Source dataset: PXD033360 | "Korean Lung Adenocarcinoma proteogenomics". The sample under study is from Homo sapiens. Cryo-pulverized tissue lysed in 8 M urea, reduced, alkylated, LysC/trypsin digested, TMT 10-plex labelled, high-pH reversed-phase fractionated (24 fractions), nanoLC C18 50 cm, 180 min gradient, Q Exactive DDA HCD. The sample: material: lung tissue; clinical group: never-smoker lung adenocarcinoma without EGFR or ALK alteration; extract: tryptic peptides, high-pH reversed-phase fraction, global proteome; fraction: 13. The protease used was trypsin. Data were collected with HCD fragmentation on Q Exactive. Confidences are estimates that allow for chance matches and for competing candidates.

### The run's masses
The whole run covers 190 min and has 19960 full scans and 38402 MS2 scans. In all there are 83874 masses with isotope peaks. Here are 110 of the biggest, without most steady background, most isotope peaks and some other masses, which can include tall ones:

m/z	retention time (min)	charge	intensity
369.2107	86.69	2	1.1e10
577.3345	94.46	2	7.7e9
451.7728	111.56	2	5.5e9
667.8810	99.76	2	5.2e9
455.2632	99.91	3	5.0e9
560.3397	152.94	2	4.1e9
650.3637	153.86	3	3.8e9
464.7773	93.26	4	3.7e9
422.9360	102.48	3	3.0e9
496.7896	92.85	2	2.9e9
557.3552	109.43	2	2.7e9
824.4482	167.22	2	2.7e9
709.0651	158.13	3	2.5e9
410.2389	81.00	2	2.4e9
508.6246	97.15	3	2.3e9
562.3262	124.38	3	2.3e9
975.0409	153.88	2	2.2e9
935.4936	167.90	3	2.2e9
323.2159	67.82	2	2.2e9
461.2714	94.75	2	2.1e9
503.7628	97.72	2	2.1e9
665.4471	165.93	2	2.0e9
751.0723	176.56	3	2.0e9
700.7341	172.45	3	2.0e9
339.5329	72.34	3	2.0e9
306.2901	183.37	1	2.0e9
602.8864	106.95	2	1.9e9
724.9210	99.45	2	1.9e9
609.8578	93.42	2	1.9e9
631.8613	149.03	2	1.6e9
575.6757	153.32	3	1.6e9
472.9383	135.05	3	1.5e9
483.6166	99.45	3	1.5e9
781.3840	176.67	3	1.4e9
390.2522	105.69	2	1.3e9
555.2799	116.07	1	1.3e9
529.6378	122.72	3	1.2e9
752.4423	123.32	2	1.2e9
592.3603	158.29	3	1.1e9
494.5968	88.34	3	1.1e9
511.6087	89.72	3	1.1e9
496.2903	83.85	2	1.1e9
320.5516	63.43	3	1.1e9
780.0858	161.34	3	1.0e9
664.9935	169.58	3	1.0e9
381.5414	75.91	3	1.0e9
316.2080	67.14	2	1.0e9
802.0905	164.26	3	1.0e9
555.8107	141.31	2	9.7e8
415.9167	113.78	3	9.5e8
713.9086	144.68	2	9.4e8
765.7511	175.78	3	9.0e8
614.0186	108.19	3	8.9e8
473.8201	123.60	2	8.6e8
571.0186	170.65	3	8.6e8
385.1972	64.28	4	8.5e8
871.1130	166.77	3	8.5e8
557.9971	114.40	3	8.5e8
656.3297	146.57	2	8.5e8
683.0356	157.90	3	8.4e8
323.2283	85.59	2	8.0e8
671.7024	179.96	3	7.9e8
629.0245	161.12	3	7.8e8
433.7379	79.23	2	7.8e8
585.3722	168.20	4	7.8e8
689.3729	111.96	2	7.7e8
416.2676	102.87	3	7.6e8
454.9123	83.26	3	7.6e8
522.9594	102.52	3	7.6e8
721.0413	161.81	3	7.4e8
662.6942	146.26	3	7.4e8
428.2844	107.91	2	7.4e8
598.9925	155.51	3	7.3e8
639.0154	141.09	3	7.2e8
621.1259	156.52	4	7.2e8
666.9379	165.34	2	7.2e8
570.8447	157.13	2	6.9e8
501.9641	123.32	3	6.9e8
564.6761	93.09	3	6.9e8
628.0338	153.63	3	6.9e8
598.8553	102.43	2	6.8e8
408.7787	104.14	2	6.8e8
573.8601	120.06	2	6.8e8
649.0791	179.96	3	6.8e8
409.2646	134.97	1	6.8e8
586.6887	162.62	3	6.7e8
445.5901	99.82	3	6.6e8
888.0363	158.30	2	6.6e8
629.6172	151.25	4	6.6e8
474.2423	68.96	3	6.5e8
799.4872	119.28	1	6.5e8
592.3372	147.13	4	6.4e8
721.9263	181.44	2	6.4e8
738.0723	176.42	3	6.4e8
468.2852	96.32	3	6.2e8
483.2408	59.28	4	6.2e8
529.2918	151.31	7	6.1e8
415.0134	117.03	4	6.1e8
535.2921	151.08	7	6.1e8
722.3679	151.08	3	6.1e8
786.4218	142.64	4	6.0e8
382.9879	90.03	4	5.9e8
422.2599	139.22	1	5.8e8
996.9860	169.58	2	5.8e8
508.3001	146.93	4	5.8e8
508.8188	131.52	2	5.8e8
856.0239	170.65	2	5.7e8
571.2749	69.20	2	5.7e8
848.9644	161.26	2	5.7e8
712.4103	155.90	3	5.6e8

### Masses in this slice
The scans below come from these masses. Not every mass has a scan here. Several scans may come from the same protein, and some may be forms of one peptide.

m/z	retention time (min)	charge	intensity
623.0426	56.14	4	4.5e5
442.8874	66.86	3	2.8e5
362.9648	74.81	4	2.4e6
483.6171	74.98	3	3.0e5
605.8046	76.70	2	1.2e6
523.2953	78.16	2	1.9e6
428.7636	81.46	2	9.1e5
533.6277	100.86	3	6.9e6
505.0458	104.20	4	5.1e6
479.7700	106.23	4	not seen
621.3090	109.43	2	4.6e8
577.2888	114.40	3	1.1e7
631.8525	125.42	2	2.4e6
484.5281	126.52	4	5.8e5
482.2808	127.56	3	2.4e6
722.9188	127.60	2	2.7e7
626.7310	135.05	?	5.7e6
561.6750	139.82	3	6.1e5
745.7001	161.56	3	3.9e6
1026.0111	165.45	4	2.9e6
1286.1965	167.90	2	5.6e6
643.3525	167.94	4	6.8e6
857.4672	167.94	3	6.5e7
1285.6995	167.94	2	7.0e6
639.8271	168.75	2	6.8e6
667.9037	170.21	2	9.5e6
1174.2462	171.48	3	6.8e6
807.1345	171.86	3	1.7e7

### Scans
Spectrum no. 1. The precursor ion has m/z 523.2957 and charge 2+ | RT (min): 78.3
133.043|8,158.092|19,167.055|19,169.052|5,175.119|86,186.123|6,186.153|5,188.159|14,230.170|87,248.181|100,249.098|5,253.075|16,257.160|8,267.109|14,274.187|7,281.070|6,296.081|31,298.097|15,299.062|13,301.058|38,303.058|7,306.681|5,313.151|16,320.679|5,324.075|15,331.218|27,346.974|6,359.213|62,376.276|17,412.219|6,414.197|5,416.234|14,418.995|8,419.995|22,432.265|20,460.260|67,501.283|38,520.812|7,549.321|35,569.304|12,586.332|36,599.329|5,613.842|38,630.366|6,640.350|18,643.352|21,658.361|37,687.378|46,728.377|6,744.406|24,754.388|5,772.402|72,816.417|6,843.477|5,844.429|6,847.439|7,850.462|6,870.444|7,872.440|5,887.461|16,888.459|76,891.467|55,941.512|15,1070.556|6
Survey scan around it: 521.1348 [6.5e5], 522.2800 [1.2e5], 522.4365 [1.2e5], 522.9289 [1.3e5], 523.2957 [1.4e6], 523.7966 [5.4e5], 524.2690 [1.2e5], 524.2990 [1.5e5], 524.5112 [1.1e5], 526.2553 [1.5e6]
Peak identities: y1-NH3 (158.092), y1 (175.119), cleaved tag (230.170), y2-NH3 (257.160), y2 (274.187), PTN internal (313.151), a1 (331.218), b1 (359.213), PTNV internal (412.219), TPTN internal (414.197), a2 (432.265), b2 (460.260), y5-NH3 (569.304), y5 (586.332), a4 (630.366), b4-H2O (640.350), b4 (658.361), y6 (687.378), a5 (744.406), b5-H2O (754.388), b5 (772.402)
Interpretation: (tmt)-ETPTNVR, fairly high
Source protein: Protein spire homolog 1 (SPIRE1, Q08AE8)

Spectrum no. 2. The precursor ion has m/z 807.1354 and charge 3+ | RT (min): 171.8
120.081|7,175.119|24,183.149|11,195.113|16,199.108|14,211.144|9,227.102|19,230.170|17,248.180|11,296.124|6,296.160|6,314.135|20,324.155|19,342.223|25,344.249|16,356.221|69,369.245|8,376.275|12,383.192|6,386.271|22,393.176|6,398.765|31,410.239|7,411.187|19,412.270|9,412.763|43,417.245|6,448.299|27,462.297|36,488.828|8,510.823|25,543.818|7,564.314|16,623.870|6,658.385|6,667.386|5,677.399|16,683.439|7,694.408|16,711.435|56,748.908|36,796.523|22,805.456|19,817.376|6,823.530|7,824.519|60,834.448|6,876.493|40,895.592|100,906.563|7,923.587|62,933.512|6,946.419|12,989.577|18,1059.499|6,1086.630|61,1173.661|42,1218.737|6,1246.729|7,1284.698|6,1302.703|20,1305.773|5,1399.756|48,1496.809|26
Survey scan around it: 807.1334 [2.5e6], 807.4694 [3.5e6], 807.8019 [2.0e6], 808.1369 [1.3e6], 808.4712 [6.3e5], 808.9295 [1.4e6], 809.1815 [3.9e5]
Peak identities: F immonium (120.081), y1 (175.119), PL-CO internal (183.149), PP internal (195.113), PE-CO internal (199.108), PL internal (211.144), PE internal (227.102), cleaved tag (230.170), PES-H2O internal (296.124), PES internal (314.135), PPE internal (324.155), b4^2 (356.221), b1 (386.271), PLAQ internal (410.239), PPES internal (411.187), b5^2 (412.763), y3 (417.245), b6^2 (462.297), b7^2 (510.823), y9^2 (543.818), y4 (564.314), b9^2 (623.870), b10-H2O^2 (658.385), b10^2 (667.386), y5 (677.399), a4 (683.439), b4-NH3 (694.408), b4 (711.435), y13^2 (748.908), a5 (796.523), y6 (805.456), b5 (824.519), y7 (876.493), a6 (895.592), b6-NH3 (906.563), b6 (923.587), y8 (989.577), y9 (1086.630), y10 (1173.661), a9 (1218.737), b9 (1246.729), y11-H2O (1284.698), y11 (1302.703), y12 (1399.756), y13 (1496.809)
Interpretation: (tmt)-RPVELVPPESPLAQLFLER, high
Source protein: Ankyrin repeat and SOCS box protein 9 (ASB9, Q96DX5)

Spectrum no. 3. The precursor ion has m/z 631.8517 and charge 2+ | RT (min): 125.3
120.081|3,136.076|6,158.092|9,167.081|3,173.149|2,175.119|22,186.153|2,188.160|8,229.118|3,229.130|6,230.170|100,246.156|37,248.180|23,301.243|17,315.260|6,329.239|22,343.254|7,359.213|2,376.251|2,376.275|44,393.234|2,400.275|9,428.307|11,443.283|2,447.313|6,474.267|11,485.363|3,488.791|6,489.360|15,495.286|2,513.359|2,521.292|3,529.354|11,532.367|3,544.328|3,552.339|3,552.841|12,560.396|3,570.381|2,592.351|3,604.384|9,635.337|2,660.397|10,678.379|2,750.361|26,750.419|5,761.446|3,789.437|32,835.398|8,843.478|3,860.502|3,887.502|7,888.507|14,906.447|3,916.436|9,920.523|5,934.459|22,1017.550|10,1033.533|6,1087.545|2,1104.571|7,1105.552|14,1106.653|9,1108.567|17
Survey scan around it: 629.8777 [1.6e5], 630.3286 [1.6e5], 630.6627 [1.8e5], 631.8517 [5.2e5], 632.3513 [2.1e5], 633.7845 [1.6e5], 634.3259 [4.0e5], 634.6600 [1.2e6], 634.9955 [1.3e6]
Peak identities: y1-NH3 (158.092), y1 (175.119), y2-NH3 (229.130), cleaved tag (230.170), y2 (246.156), a1 (301.243), b1 (329.239), b2 (428.307), y4 (474.267), b3 (529.354), b4 (660.397), a5 (761.446), b5 (789.437), y7 (835.398), b6 (888.507), y8 (934.459), b7 (1017.550)
Interpretation: (tmt)-VVTMEVEAR, high
Source protein: Copine-1 (CPNE1, Q99829)

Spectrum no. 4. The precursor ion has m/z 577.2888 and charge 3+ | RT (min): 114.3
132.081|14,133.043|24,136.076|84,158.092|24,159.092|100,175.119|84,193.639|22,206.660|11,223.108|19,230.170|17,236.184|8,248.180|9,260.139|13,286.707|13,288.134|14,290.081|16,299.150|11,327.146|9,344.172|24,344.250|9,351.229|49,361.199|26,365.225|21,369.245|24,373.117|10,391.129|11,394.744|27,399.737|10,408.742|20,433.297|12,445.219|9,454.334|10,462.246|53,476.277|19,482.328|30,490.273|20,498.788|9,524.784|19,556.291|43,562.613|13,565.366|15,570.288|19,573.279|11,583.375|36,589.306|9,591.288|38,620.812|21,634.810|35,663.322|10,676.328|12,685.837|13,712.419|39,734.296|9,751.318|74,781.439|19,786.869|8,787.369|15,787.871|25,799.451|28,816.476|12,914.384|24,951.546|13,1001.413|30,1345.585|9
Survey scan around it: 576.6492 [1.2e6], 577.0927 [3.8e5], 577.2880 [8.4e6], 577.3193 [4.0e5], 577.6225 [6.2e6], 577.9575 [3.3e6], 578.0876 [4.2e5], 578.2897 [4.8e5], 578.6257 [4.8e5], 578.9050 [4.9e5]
Peak identities: C(cam) immonium (133.043), Y immonium (136.076), y1-NH3 (158.092), W immonium (159.092), y1 (175.119), b1^2 (193.639), cleaved tag (230.170), TW-CO internal (260.139), TW internal (288.134), C(cam)E internal (290.081), y2-NH3 (344.172), y2 (361.199), b4^2 (365.225), C(cam)ET-H2O internal (373.117), C(cam)ET internal (391.129), b5-H2O^2 (399.737), b5^2 (408.742), y3-NH3 (445.219), y3 (462.246), b2-NH3 (482.328), b6^2 (490.273), b7^2 (570.288), y4-H2O (573.279), b3-NH3 (583.375), y4 (591.288), b8^2 (634.810), b9-H2O^2 (676.328), b4-NH3 (712.419), y5-NH3 (734.296), y5 (751.318), b5-NH3 (799.451), b5 (816.476), y6 (914.384), y7 (1001.413)
Interpretation: (tmt)-RLTESYC(cam)ETWR, high
Source protein: Collagen alpha-1(XVIII) chain (COL18A1, P39060)

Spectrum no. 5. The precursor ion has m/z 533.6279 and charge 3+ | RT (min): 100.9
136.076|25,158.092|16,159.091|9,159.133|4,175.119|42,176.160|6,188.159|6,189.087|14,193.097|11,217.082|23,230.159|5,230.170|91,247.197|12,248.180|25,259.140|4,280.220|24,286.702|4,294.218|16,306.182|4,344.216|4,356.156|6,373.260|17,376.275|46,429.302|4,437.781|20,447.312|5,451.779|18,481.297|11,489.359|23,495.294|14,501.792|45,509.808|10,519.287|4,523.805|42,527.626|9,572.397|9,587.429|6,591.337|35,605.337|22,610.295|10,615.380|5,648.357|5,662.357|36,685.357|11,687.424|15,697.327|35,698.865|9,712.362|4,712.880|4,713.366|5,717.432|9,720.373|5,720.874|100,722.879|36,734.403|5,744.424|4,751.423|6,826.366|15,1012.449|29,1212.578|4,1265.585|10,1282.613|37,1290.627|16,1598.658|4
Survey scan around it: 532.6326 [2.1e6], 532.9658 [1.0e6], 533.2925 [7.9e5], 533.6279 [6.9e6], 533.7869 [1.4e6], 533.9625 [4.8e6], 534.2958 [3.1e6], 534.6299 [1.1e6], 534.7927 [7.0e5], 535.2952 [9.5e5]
Peak identities: Y immonium (136.076), y1-NH3 (158.092), W immonium (159.091), y1 (175.119), cleaved tag (230.170), y2-NH3 (259.140), b1^2 (294.218), b3^2 (451.779), b4^2 (495.294), b5^2 (523.805), prec-H2O^3 (527.626), b1 (587.429), b6^2 (605.337), y5 (610.295), b7^2 (662.357), y6 (697.327), b8^2 (712.880), y7 (826.366), y8 (1012.449)
Interpretation: (tmt)-K(tmt)WESGYNTR, high
Source protein: Lysozyme C (LYZ, P61626)

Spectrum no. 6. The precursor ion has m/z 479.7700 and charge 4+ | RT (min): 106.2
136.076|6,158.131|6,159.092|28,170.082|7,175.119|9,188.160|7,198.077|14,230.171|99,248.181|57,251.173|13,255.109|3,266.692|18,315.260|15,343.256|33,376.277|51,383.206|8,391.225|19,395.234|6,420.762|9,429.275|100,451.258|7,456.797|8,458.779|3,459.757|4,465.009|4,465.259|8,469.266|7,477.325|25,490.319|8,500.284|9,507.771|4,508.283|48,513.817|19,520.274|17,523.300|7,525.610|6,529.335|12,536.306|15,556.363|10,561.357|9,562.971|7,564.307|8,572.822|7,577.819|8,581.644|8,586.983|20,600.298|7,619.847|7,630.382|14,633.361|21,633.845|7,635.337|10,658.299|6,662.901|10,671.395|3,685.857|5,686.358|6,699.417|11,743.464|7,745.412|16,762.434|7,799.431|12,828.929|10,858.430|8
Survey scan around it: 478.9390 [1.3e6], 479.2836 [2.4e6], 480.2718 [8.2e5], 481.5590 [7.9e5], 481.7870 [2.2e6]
Peak identities: W immonium (159.092), cleaved tag (230.171), a1 (315.260), b1 (343.256), y1 (376.277), RPE internal (383.206), y7^3 (391.225), y4^2 (395.234), b5^2 (451.258), y5^2 (459.757), y6^2 (508.283), b2 (529.335), y2 (536.306), b7^2 (564.307), y7-NH3^2 (577.819), b3 (630.382), y3 (633.361), b8-NH3^2 (633.845), y8-NH3^2 (635.337), y9-NH3^2 (685.857), y9-NH3^2+i (686.358), b4 (745.412)
Interpretation: (tmt)-IWTDRPERPC(cam)K(tmt), high
Source protein: Xaa-Pro aminopeptidase 1 (XPNPEP1, Q9NQW7)

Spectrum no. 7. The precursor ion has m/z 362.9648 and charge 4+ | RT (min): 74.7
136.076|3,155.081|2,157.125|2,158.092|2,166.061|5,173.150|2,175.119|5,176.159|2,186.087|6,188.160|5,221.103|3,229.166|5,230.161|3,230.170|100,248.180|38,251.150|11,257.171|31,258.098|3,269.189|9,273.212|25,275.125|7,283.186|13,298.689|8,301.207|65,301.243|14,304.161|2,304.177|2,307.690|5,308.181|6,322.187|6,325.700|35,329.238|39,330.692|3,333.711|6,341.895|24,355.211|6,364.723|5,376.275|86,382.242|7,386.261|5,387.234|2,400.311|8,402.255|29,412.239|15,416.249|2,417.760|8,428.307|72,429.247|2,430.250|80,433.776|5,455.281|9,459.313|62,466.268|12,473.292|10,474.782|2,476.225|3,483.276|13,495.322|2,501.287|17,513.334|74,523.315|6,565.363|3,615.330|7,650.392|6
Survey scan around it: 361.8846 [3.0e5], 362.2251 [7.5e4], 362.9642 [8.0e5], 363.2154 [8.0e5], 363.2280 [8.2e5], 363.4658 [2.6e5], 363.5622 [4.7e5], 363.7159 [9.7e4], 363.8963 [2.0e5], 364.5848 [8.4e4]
Peak identities: AN-CO internal (158.092), AN internal (186.087), cleaved tag (230.170), LH internal (251.150), y2^2 (257.171), a1 (273.212), HH internal (275.125), b1 (301.207), ALH internal (322.187), y3^2 (325.700), y1 (376.275), y4^2 (382.242), a2 (402.255), b2-H2O (412.239), y5^2 (417.760), b2 (430.250), y6-NH3^2 (466.268), a3 (473.292), y6^2 (474.782), b3-H2O (483.276), y2-H2O (495.322), b3 (501.287), y2 (513.334), b4 (615.330), y3 (650.392)
Interpretation: (tmt)-AEANALHHK(tmt), high
Source protein: Reticulophagy regulator 2 (RETREG2, Q8NC44)

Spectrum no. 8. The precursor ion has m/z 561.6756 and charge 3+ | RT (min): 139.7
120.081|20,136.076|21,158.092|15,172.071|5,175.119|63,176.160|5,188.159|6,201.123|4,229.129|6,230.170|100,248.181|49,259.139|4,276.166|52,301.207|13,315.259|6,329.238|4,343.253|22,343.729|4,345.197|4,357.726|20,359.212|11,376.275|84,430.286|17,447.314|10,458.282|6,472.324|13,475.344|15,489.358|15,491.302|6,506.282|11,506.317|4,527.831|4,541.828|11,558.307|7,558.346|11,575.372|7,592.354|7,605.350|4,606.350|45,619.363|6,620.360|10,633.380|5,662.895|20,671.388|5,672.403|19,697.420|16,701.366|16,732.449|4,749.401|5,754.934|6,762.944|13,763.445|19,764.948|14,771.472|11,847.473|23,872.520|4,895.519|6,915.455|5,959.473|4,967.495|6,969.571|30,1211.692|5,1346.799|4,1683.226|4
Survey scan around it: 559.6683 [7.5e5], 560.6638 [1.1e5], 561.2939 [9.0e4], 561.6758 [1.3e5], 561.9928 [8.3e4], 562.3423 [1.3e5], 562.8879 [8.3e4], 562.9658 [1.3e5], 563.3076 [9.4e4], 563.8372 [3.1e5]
Peak identities: y1-NH3 (158.092), y1 (175.119), y2-NH3 (229.129), cleaved tag (230.170), a1 (315.259), b1 (343.253), b4^2 (357.726), b2 (430.286), y4 (472.324), b8^2 (541.828), b3 (558.346), b9^2 (606.350), b10^2 (662.895), y6 (672.403), b4-NH3 (697.420), y7 (771.472), y8 (872.520), b6-NH3 (895.519), y9 (969.571), b9 (1211.692)
Interpretation: (tmt)-LSQRPTVAELLAR, high
Source protein: Phosphatase and actin regulator 4 (PHACTR4, Q8IZ21)

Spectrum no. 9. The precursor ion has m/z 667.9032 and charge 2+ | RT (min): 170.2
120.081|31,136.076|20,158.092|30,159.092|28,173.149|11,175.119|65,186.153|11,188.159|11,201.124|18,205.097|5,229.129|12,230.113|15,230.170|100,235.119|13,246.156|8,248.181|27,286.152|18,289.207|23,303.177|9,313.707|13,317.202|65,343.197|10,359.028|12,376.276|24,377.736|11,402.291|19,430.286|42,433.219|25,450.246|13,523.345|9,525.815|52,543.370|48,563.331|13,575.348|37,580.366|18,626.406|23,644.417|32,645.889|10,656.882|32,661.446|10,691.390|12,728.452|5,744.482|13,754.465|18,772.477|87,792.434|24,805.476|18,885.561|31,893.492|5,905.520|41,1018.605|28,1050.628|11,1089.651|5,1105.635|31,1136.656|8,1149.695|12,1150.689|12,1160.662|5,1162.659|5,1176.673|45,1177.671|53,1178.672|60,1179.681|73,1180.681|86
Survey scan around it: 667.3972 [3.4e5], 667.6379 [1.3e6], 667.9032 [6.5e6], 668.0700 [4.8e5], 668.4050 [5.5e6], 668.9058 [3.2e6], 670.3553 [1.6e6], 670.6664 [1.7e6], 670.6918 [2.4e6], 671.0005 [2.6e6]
Peak identities: F immonium (120.081), y1-NH3 (158.092), y1 (175.119), FG internal (205.097), y2-NH3 (229.129), TQ internal (230.113), cleaved tag (230.170), y2 (246.156), y3-NH3 (286.152), a1 (289.207), y3 (303.177), b1 (317.202), LTQ internal (343.197), a2 (402.291), b2 (430.286), y4-NH3 (433.219), y4 (450.246), b3 (543.370), y5 (563.331), b4-H2O (626.406), b4 (644.417), y6 (691.390), a5 (744.482), b5-H2O (754.465), b5 (772.477), y7 (792.434), b6 (885.561), y8 (905.520), y9 (1018.605), b8 (1089.651)
Interpretation: (tmt)-SILTQIFGAR, high
Source protein: Kinase D-interacting substrate of 220 kDa (KIDINS220, Q9ULH0)

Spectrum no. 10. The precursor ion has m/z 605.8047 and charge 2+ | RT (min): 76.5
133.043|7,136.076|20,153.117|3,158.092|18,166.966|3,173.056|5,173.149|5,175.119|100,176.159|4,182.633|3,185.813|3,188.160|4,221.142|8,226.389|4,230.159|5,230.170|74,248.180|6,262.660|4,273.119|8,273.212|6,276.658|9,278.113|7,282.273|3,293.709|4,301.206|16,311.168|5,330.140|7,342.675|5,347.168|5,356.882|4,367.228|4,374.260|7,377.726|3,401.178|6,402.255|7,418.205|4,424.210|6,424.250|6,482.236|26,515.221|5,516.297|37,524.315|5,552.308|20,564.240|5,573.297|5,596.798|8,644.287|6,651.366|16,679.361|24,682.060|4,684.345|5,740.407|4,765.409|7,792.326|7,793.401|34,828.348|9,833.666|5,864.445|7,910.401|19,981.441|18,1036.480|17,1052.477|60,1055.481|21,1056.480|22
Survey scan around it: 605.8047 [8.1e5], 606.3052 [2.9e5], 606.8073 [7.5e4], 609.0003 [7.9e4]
Peak identities: Y immonium (136.076), y1-NH3 (158.092), GD internal (173.056), y1 (175.119), cleaved tag (230.170), y2-NH3 (273.119), a1 (273.212), NY internal (278.113), b1 (301.206), y3-NH3 (330.140), y3 (347.168), a2 (374.260), y4-NH3 (401.178), b2 (402.255), y4 (418.205), y5-NH3 (515.221), b3 (516.297), prec-H2O^2 (596.798), a4 (651.366), b4 (679.361), a5 (765.409), y7-NH3 (792.326), b5 (793.401), b6 (864.445), y8 (910.401), b8 (1036.480)
Interpretation: (tmt)-ATNYNAGDR, high
Source protein: Lysozyme C (LYZ, P61626)

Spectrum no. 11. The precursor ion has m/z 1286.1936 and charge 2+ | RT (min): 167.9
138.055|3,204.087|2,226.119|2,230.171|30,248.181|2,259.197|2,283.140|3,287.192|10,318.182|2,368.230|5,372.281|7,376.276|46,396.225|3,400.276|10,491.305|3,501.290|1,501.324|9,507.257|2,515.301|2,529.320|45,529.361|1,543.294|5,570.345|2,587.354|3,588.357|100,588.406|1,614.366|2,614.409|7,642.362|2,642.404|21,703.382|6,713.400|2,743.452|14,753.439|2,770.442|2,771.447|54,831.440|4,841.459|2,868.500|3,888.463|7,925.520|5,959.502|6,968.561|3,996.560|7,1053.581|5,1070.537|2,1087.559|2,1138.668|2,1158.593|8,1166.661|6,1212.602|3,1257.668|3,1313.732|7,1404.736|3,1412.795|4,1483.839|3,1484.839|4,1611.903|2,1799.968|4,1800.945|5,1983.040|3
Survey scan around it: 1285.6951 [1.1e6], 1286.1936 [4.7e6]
Peak identities: PGA internal (226.119), cleaved tag (230.171), a1 (259.197), PGAG internal (283.140), b1 (287.192), GLF internal (318.182), a2 (372.281), y1 (376.276), PGAGL internal (396.225), b2 (400.276), y2 (491.305), a3 (501.324), b3 (529.320), PGAGLF internal (543.294), y3-H2O (570.345), y3 (588.357), a4 (614.409), b4 (642.404), y4 (703.382), a5 (743.452), b5-H2O (753.439), b5 (771.447), y6 (831.440), b6 (868.500), y7 (888.463), b7 (925.520), y8 (959.502), a8 (968.561), b8 (996.560), b9 (1053.581), y9-NH3 (1070.537), y9 (1087.559), a10 (1138.668), y10 (1158.593), b10 (1166.661), y11 (1257.668), b11 (1313.732), y12 (1404.736), b12 (1412.795), b13 (1483.839), b13+i (1484.839), b14 (1611.903), y17 (1799.968), b19 (1983.040)
Interpretation: (tmt)-GLELEPGAGLFVAQAGGADPDK(tmt) as its M+1 isotope, high
Source protein: Collagen alpha-1(XVIII) chain (COL18A1, P39060)

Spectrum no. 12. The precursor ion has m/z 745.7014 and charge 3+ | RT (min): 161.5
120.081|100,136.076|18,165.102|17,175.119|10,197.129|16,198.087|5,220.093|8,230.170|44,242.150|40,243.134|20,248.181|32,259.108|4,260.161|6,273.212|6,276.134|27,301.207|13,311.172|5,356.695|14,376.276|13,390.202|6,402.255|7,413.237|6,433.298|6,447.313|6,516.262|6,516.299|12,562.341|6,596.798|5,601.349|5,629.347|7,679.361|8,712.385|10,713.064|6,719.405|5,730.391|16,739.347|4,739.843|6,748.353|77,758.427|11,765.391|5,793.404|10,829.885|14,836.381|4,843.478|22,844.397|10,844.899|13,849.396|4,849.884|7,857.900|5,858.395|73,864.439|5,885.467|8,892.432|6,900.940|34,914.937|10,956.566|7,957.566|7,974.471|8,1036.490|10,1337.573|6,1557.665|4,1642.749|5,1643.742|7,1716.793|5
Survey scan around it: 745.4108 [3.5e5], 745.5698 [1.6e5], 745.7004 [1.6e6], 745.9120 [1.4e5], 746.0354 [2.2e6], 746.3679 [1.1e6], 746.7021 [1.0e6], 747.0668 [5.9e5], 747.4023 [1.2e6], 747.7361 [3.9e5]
Relative to scan 10, the neutral mass is about 1024.49 Da heavier. The peaks in common include scan 10's b1, b2, b3, b4, b5, b6 and b8.
Peak identities: F immonium (120.081), Y immonium (136.076), cleaved tag (230.170), y2-H2O (242.150), y2-NH3 (243.134), y2 (260.161), a1 (273.212), FQ internal (276.134), b1 (301.207), y3-NH3 (390.202), b2 (402.255), b3 (516.299), b9^2 (596.798), b4 (679.361), b12-H2O^2 (739.347), b12-NH3^2 (739.843), b12^2 (748.353), b5 (793.404), b13^2 (829.885), b14-H2O^2 (849.396), b14-NH3^2 (849.884), b14^2 (858.395), b6 (864.439), b15^2 (914.937), b8 (1036.490)
Interpretation: (tmt)-ATNYNAGDRSTDYGIFQI, high
Source protein: Lysozyme C (LYZ, P61626)

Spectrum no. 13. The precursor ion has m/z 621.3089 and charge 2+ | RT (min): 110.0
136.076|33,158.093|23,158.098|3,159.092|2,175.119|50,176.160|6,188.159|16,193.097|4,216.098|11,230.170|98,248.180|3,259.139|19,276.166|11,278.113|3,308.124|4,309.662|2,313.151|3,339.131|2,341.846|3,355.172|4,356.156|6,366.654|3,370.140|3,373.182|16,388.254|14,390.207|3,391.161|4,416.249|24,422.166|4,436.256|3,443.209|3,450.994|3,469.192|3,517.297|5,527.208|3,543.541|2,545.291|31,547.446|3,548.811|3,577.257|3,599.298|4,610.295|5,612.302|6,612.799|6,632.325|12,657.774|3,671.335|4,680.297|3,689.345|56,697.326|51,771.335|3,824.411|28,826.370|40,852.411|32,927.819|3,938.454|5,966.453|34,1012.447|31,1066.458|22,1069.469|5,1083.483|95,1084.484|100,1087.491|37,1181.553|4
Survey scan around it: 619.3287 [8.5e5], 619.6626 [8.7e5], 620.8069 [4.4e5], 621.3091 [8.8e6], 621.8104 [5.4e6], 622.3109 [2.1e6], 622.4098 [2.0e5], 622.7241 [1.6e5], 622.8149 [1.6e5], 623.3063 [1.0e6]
Compared with scan 5, this peptide measures about 357.26 Da lighter. Recurring here: scan 5's y1, y5, y6 and y7.
Peak identities: Y immonium (136.076), y1-NH3 (158.093), W immonium (159.092), y1 (175.119), NT internal (216.098), cleaved tag (230.170), y2-NH3 (259.139), y2 (276.166), YN internal (278.113), SGY internal (308.124), y3-NH3 (373.182), a1 (388.254), y3 (390.207), b1 (416.249), SGYN internal (422.166), a2 (517.297), b2 (545.291), y5 (610.295), prec-H2O^2 (612.302), prec-NH3^2 (612.799), b3 (632.325), b4-H2O (671.335), y6-NH3 (680.297), b4 (689.345), y6 (697.326), a5 (824.411), y7 (826.370), b5 (852.411), a6 (938.454), b6 (966.453)
Interpretation: (tmt)-WESGYNTR, high
Source protein: Lysozyme C (LYZ, P61626)

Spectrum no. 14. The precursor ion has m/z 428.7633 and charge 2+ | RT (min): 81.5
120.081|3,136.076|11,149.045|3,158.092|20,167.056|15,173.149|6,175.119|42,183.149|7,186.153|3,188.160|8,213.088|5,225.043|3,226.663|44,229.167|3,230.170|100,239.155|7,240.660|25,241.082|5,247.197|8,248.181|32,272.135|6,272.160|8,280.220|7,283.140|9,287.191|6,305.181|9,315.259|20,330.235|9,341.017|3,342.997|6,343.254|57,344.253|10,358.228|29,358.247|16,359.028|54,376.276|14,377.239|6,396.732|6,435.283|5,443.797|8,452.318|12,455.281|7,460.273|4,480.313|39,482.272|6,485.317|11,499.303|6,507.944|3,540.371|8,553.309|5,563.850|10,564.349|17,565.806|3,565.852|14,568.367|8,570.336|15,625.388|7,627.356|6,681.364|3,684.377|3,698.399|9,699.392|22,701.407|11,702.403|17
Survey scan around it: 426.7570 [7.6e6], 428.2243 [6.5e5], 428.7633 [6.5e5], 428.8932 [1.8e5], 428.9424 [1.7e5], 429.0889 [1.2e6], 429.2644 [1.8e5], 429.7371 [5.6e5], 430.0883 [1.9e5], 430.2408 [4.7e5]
Peak identities: y1-NH3 (158.092), y1 (175.119), cleaved tag (230.170), y3-NH3 (272.135), b1 (287.191), a2 (330.235), b2 (358.228), b3 (455.281), y5-NH3 (482.272), y5 (499.303), a4 (540.371), y6-NH3 (553.309), b4 (568.367), y6 (570.336), b5 (625.388)
Interpretation: (tmt)-GAPIGGR, high
Source protein: Chondroitin sulfate glucuronyltransferase (CHPF2, Q9P2E5)

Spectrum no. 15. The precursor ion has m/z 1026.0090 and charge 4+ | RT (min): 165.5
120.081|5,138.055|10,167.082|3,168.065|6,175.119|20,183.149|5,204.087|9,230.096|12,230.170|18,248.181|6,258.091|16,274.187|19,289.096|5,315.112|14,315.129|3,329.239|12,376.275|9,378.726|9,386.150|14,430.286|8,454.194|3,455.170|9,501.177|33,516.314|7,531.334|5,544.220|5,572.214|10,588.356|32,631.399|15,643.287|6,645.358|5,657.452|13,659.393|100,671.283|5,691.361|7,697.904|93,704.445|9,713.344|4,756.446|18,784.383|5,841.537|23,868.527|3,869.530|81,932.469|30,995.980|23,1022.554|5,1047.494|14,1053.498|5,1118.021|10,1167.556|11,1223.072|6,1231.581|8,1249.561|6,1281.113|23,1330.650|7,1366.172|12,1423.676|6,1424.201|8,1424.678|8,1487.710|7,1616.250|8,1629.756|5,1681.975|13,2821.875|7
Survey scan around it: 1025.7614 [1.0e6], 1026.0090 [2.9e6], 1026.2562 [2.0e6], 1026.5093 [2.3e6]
Peak identities: y1 (175.119), PC(cam)-CO internal (230.096), cleaved tag (230.170), PC(cam) internal (258.091), y2 (274.187), C(cam)GA internal (289.096), PC(cam)G internal (315.112), GADA internal (315.129), b1 (329.239), PC(cam)GA internal (386.150), b2 (430.286), PC(cam)GAD internal (501.177), y4 (516.314), b3 (531.334), PC(cam)GADA internal (572.214), b4 (588.356), a5 (631.399), y5 (645.358), b5 (659.393), b6 (756.446), a7 (841.537), b7 (869.530), y8 (932.469), y17^2 (995.980), y9 (1047.494), y18^2 (1053.498), y19^2 (1118.021), y20^2 (1167.556), y21-NH3^2 (1223.072), y21^2 (1231.581), y11 (1249.561), y22^2 (1281.113), y23^2 (1330.650), y24^2 (1366.172), y25^2 (1423.676), y27^2 (1487.710), y29^2 (1616.250)
Interpretation: (tmt)-VTTGAPIPC(cam)GADAVVQVEDTELIRESDDGTEELEVR as its M+1 isotope, high
Source protein: Gephyrin (GPHN, Q9NQX3)

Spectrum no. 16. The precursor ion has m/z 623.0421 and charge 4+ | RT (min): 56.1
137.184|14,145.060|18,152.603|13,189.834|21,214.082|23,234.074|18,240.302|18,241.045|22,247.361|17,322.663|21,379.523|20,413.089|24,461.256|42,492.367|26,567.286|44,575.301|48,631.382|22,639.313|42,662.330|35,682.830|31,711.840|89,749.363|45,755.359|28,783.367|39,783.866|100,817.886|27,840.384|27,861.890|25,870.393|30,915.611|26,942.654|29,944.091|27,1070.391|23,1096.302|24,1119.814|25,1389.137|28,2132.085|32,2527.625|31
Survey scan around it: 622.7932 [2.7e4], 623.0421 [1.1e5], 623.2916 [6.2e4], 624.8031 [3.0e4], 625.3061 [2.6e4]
Peak identities: b3 (461.256), y12^2 (567.286), b4 (575.301), y14^2 (639.313), b5 (662.330), y15^2 (682.830), b6 (749.363), y18^2 (783.367), y18^2+i (783.866), y20-NH3^2 (861.890), y20^2 (870.393)
Interpretation: (tmt)-SSGNSSSSGSGSGSTSAGSSSPGARR as its M+1 isotope, fairly high
Source protein: Aspartyl/asparaginyl beta-hydroxylase (ASPH, Q12797)

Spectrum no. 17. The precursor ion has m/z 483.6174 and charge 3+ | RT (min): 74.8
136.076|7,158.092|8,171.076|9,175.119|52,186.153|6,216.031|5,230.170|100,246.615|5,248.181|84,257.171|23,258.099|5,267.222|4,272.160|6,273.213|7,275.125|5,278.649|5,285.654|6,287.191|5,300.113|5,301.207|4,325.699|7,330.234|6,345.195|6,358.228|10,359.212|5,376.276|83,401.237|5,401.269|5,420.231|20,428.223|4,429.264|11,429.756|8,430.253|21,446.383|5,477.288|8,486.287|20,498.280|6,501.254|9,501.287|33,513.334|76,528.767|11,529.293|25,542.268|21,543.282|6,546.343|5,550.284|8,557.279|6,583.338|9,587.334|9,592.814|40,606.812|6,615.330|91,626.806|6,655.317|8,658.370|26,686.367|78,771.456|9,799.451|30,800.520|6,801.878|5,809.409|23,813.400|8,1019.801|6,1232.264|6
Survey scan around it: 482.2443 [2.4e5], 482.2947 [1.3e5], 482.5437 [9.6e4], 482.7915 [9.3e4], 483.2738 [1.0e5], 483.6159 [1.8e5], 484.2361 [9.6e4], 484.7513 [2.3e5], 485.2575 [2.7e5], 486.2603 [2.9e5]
The same neutral mass as scan 7, at another charge and at about the same time. Recurring here: that scan's b1, b2, b3, b4, y1, y2, y2^2 and y3^2.
Peak identities: cleaved tag (230.170), y2^2 (257.171), a1 (273.213), HH internal (275.125), b1 (301.207), y3^2 (325.699), y1 (376.276), b2 (430.253), b3 (501.287), y2 (513.334), a4 (587.334), b4 (615.330), a5 (658.370), b5 (686.367), a6 (771.456), b6 (799.451)
Interpretation: (tmt)-AEANALHHK(tmt), high
Source protein: Reticulophagy regulator 2 (RETREG2, Q8NC44)

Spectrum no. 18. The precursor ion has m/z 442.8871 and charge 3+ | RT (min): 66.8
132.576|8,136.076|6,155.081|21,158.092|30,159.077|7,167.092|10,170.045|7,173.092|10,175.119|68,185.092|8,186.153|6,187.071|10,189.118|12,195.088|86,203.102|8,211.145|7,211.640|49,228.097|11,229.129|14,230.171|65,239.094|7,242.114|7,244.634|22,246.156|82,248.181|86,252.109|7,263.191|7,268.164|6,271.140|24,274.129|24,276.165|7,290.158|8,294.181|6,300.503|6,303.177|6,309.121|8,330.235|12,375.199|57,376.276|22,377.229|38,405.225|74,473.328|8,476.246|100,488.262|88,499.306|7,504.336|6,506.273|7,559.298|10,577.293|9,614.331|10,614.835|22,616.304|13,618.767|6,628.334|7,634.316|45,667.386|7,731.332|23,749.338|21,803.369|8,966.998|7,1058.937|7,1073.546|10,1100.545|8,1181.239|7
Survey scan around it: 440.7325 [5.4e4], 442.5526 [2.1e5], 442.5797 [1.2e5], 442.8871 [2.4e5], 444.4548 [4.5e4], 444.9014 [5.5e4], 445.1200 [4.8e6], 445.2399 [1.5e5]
Peak identities: -
Interpretation: not identified

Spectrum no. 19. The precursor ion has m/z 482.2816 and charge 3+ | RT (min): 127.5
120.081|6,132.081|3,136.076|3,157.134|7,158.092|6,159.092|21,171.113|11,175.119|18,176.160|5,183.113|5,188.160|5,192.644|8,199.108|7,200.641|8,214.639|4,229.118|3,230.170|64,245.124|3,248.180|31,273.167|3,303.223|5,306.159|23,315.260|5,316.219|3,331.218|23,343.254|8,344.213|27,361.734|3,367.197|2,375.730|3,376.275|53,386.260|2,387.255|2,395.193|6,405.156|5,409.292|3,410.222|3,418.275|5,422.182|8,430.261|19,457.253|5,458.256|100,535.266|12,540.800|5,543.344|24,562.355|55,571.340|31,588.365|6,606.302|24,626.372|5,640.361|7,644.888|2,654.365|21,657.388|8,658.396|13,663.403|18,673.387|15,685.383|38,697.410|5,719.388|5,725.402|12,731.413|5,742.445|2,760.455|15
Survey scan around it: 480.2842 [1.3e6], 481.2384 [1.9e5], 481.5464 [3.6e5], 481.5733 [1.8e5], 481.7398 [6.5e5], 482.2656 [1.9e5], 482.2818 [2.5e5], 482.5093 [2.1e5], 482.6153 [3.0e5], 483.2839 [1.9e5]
Peak identities: W immonium (159.092), PT-CO internal (171.113), PT internal (199.108), cleaved tag (230.170), y2-NH3^2 (273.167), a1 (316.219), b1 (344.213), y1 (376.275), a2 (430.261), b2 (458.256), a3 (543.344), y2 (562.355), b3 (571.340), a4 (657.388), y3 (663.403), b4 (685.383), y4-H2O (742.445), y4 (760.455)
Interpretation: (tmt)-NNLNPTWK(tmt), high
Source protein: Copine-1 (CPNE1, Q99829)
Probably co-isolated: (tmt)-TPPEAIALC(cam)SR, 3+, precursor 481.93. Ions: y1 (175.119), y3 (422.182), y4 (535.266), y5 (606.302), b4 (654.365), y6 (719.388), b5 (725.402)

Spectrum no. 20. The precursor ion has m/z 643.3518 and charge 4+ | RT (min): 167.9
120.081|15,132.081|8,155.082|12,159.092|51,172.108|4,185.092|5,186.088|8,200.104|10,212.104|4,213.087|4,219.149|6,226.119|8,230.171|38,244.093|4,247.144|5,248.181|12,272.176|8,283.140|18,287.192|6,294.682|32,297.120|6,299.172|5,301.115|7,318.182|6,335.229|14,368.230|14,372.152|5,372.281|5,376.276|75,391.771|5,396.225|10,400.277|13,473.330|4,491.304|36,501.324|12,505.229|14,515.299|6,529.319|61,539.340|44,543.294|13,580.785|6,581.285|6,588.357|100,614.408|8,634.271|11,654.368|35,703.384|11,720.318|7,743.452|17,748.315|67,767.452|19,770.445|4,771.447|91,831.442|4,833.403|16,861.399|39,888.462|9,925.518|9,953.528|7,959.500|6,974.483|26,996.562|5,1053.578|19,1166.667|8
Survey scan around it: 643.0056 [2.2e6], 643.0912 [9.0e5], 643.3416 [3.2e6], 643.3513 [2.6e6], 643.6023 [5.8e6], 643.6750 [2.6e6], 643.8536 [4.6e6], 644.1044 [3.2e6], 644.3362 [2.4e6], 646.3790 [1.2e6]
Peak identities: F immonium (120.081), PG internal (155.082), AQ-CO internal (172.108), DP-CO internal (185.092), GAG internal (186.088), AQ internal (200.104), DP internal (213.087), FV-CO internal (219.149), PGA internal (226.119), cleaved tag (230.171), GAD internal (244.093), FV internal (247.144), PGAG internal (283.140), b1 (287.192), y3^2 (294.682), VAQ internal (299.172), GGAD internal (301.115), GLF internal (318.182), a2 (372.281), y1 (376.276), PGAGL internal (396.225), b2 (400.277), y2 (491.304), a3 (501.324), b3 (529.319), PGAGLF internal (543.294), y3 (588.357), y4 (703.384), a5 (743.452), b5 (771.447), y6 (831.442), y7 (888.462), b7 (925.518), y8 (959.500), b8 (996.562), b9 (1053.578), b10 (1166.667)
Interpretation: (tmt)-GLELEPGAGLFVAQAGGADPDK(tmt), high
Source protein: Collagen alpha-1(XVIII) chain (COL18A1, P39060)

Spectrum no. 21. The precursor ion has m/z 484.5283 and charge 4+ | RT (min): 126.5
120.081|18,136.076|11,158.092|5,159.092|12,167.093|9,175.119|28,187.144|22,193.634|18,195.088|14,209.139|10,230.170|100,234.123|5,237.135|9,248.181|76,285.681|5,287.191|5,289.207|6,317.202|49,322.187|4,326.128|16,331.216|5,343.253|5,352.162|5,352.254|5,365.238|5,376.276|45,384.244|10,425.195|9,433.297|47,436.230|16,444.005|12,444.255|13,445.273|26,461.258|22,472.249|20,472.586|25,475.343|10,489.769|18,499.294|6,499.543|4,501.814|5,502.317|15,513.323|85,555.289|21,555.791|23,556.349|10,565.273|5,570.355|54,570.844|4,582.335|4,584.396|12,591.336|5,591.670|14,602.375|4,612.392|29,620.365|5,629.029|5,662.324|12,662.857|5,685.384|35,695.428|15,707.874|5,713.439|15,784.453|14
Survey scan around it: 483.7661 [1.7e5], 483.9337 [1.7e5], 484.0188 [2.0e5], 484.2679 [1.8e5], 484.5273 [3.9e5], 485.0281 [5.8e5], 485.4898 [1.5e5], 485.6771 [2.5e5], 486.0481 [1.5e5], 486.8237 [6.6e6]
Peak identities: GH-CO internal (167.093), GH internal (195.088), HV-CO internal (209.139), cleaved tag (230.170), HV internal (237.135), y3^2 (285.681), a1 (289.207), b1 (317.202), MGH internal (326.128), HVD internal (352.162), y1 (376.276), MGHV internal (425.195), y2 (433.297), y6^2 (461.258), y7^2 (489.769), b3 (513.323), y8^2 (555.289), y8^2+i (555.791), y3 (570.355), a4 (584.396), b4 (612.392), y4 (685.384), b5-H2O (695.428), b5 (713.439), y5 (784.453)
Interpretation: (tmt)-SPVVTIMGHVDHGK(tmt), high
Source protein: Translation initiation factor IF-2, mitochondrial (MTIF2, P46199)

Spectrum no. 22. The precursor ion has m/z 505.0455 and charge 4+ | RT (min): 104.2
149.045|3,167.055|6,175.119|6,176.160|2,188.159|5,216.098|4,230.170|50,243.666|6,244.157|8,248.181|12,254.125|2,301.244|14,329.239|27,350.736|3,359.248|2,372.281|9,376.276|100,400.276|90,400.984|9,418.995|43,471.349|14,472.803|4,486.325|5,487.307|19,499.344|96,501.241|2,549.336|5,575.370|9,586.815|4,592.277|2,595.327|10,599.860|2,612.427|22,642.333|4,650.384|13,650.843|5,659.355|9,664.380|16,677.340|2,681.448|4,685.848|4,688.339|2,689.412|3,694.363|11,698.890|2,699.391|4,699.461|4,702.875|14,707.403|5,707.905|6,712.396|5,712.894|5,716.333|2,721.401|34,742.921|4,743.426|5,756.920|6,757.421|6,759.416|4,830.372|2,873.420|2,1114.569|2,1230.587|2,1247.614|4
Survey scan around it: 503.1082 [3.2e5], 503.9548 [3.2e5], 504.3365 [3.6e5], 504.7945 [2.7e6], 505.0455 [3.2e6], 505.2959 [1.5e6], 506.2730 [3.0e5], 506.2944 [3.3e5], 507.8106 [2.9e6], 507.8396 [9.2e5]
Peak identities: SQ internal (216.098), cleaved tag (230.170), y2-NH3^2 (244.157), a1 (301.244), b1 (329.239), y1-NH3 (359.248), a2 (372.281), y1 (376.276), b2 (400.276), a3 (471.349), y2-H2O (486.325), y2-NH3 (487.307), b3 (499.344), NRTE internal (501.241), b8^2 (549.336), y3 (575.370), y8-NH3^2 (586.815), y8^2 (595.327), b9^2 (599.860), b4 (612.427), y9-NH3^2 (650.843), y9^2 (659.355), b10^2 (664.380), b5-H2O (681.448), y4 (689.412), y10-NH3^2 (694.363), b5 (699.461), y10^2 (702.875), b11-H2O^2 (712.396), b11-NH3^2 (712.894), b11^2 (721.401), b12^2 (756.920), b12^2+i (757.421), y11^2 (759.416)
Interpretation: (tmt)-VAVLSQNRTENAQK(tmt) as its M+1 isotope, high
Source protein: Acetyl-CoA acetyltransferase, cytosolic (ACAT2, Q9BWD1)

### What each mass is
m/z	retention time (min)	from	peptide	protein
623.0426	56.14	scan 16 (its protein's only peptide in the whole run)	(tmt)-SSGNSSSSGSGSGSTSAGSSSPGARR as its M+1 isotope	ASPH (rests on one peptide)
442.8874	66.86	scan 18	unlabelled	-
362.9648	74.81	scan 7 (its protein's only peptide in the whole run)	(tmt)-AEANALHHK(tmt)	RETREG2 (rests on one peptide)
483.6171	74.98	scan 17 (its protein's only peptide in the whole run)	(tmt)-AEANALHHK(tmt)	RETREG2 (rests on one peptide)
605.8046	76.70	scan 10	(tmt)-ATNYNAGDR	LYZ
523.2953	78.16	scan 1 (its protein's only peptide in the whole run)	(tmt)-ETPTNVR	SPIRE1 (rests on one peptide)
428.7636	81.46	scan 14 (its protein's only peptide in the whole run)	(tmt)-GAPIGGR	CHPF2 (rests on one peptide)
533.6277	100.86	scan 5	(tmt)-K(tmt)WESGYNTR	LYZ
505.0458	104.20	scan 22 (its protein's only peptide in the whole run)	(tmt)-VAVLSQNRTENAQK(tmt) as its M+1 isotope	ACAT2 (rests on one peptide)
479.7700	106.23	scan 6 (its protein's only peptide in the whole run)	(tmt)-IWTDRPERPC(cam)K(tmt)	XPNPEP1 (rests on one peptide)
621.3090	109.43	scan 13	(tmt)-WESGYNTR	LYZ
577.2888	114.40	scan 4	(tmt)-RLTESYC(cam)ETWR	COL18A1
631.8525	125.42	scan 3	(tmt)-VVTMEVEAR	CPNE1
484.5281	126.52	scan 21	(tmt)-SPVVTIMGHVDHGK(tmt)	MTIF2
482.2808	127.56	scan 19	(tmt)-NNLNPTWK(tmt)	CPNE1
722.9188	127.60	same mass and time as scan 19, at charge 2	(tmt)-NNLNPTWK(tmt)	CPNE1
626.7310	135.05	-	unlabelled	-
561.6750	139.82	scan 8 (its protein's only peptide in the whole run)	(tmt)-LSQRPTVAELLAR	PHACTR4 (rests on one peptide)
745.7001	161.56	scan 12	(tmt)-ATNYNAGDRSTDYGIFQI	LYZ
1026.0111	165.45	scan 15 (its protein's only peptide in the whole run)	(tmt)-VTTGAPIPC(cam)GADAVVQVEDTELIRESDDGTEELEVR as its M+1 isotope	GPHN (rests on one peptide)
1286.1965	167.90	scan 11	(tmt)-GLELEPGAGLFVAQAGGADPDK(tmt) as its M+1 isotope	COL18A1
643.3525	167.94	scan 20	(tmt)-GLELEPGAGLFVAQAGGADPDK(tmt)	COL18A1
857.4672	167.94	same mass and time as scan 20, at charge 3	(tmt)-GLELEPGAGLFVAQAGGADPDK(tmt)	COL18A1
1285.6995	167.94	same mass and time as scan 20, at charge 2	(tmt)-GLELEPGAGLFVAQAGGADPDK(tmt)	COL18A1
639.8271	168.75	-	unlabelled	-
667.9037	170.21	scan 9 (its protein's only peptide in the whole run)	(tmt)-SILTQIFGAR	KIDINS220 (rests on one peptide)
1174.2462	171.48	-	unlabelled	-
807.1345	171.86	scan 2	(tmt)-RPVELVPPESPLAQLFLER	ASB9

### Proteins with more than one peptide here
- Scans 3 and 19: 2 peptides of Copine-1 (CPNE1, Q99829). These scans cover residues 139-147 and 183-190 of its 537 residues.
- Scans 4, 11 and 20: 2 peptides of Collagen alpha-1(XVIII) chain (COL18A1, P39060). These scans cover residues 609-630 and 1700-1710 of its 1754 residues.
- Scans 5, 10, 12 and 13: 4 peptides of Lysozyme C (LYZ, P61626). These scans cover residues 51-77 of its 148 residues.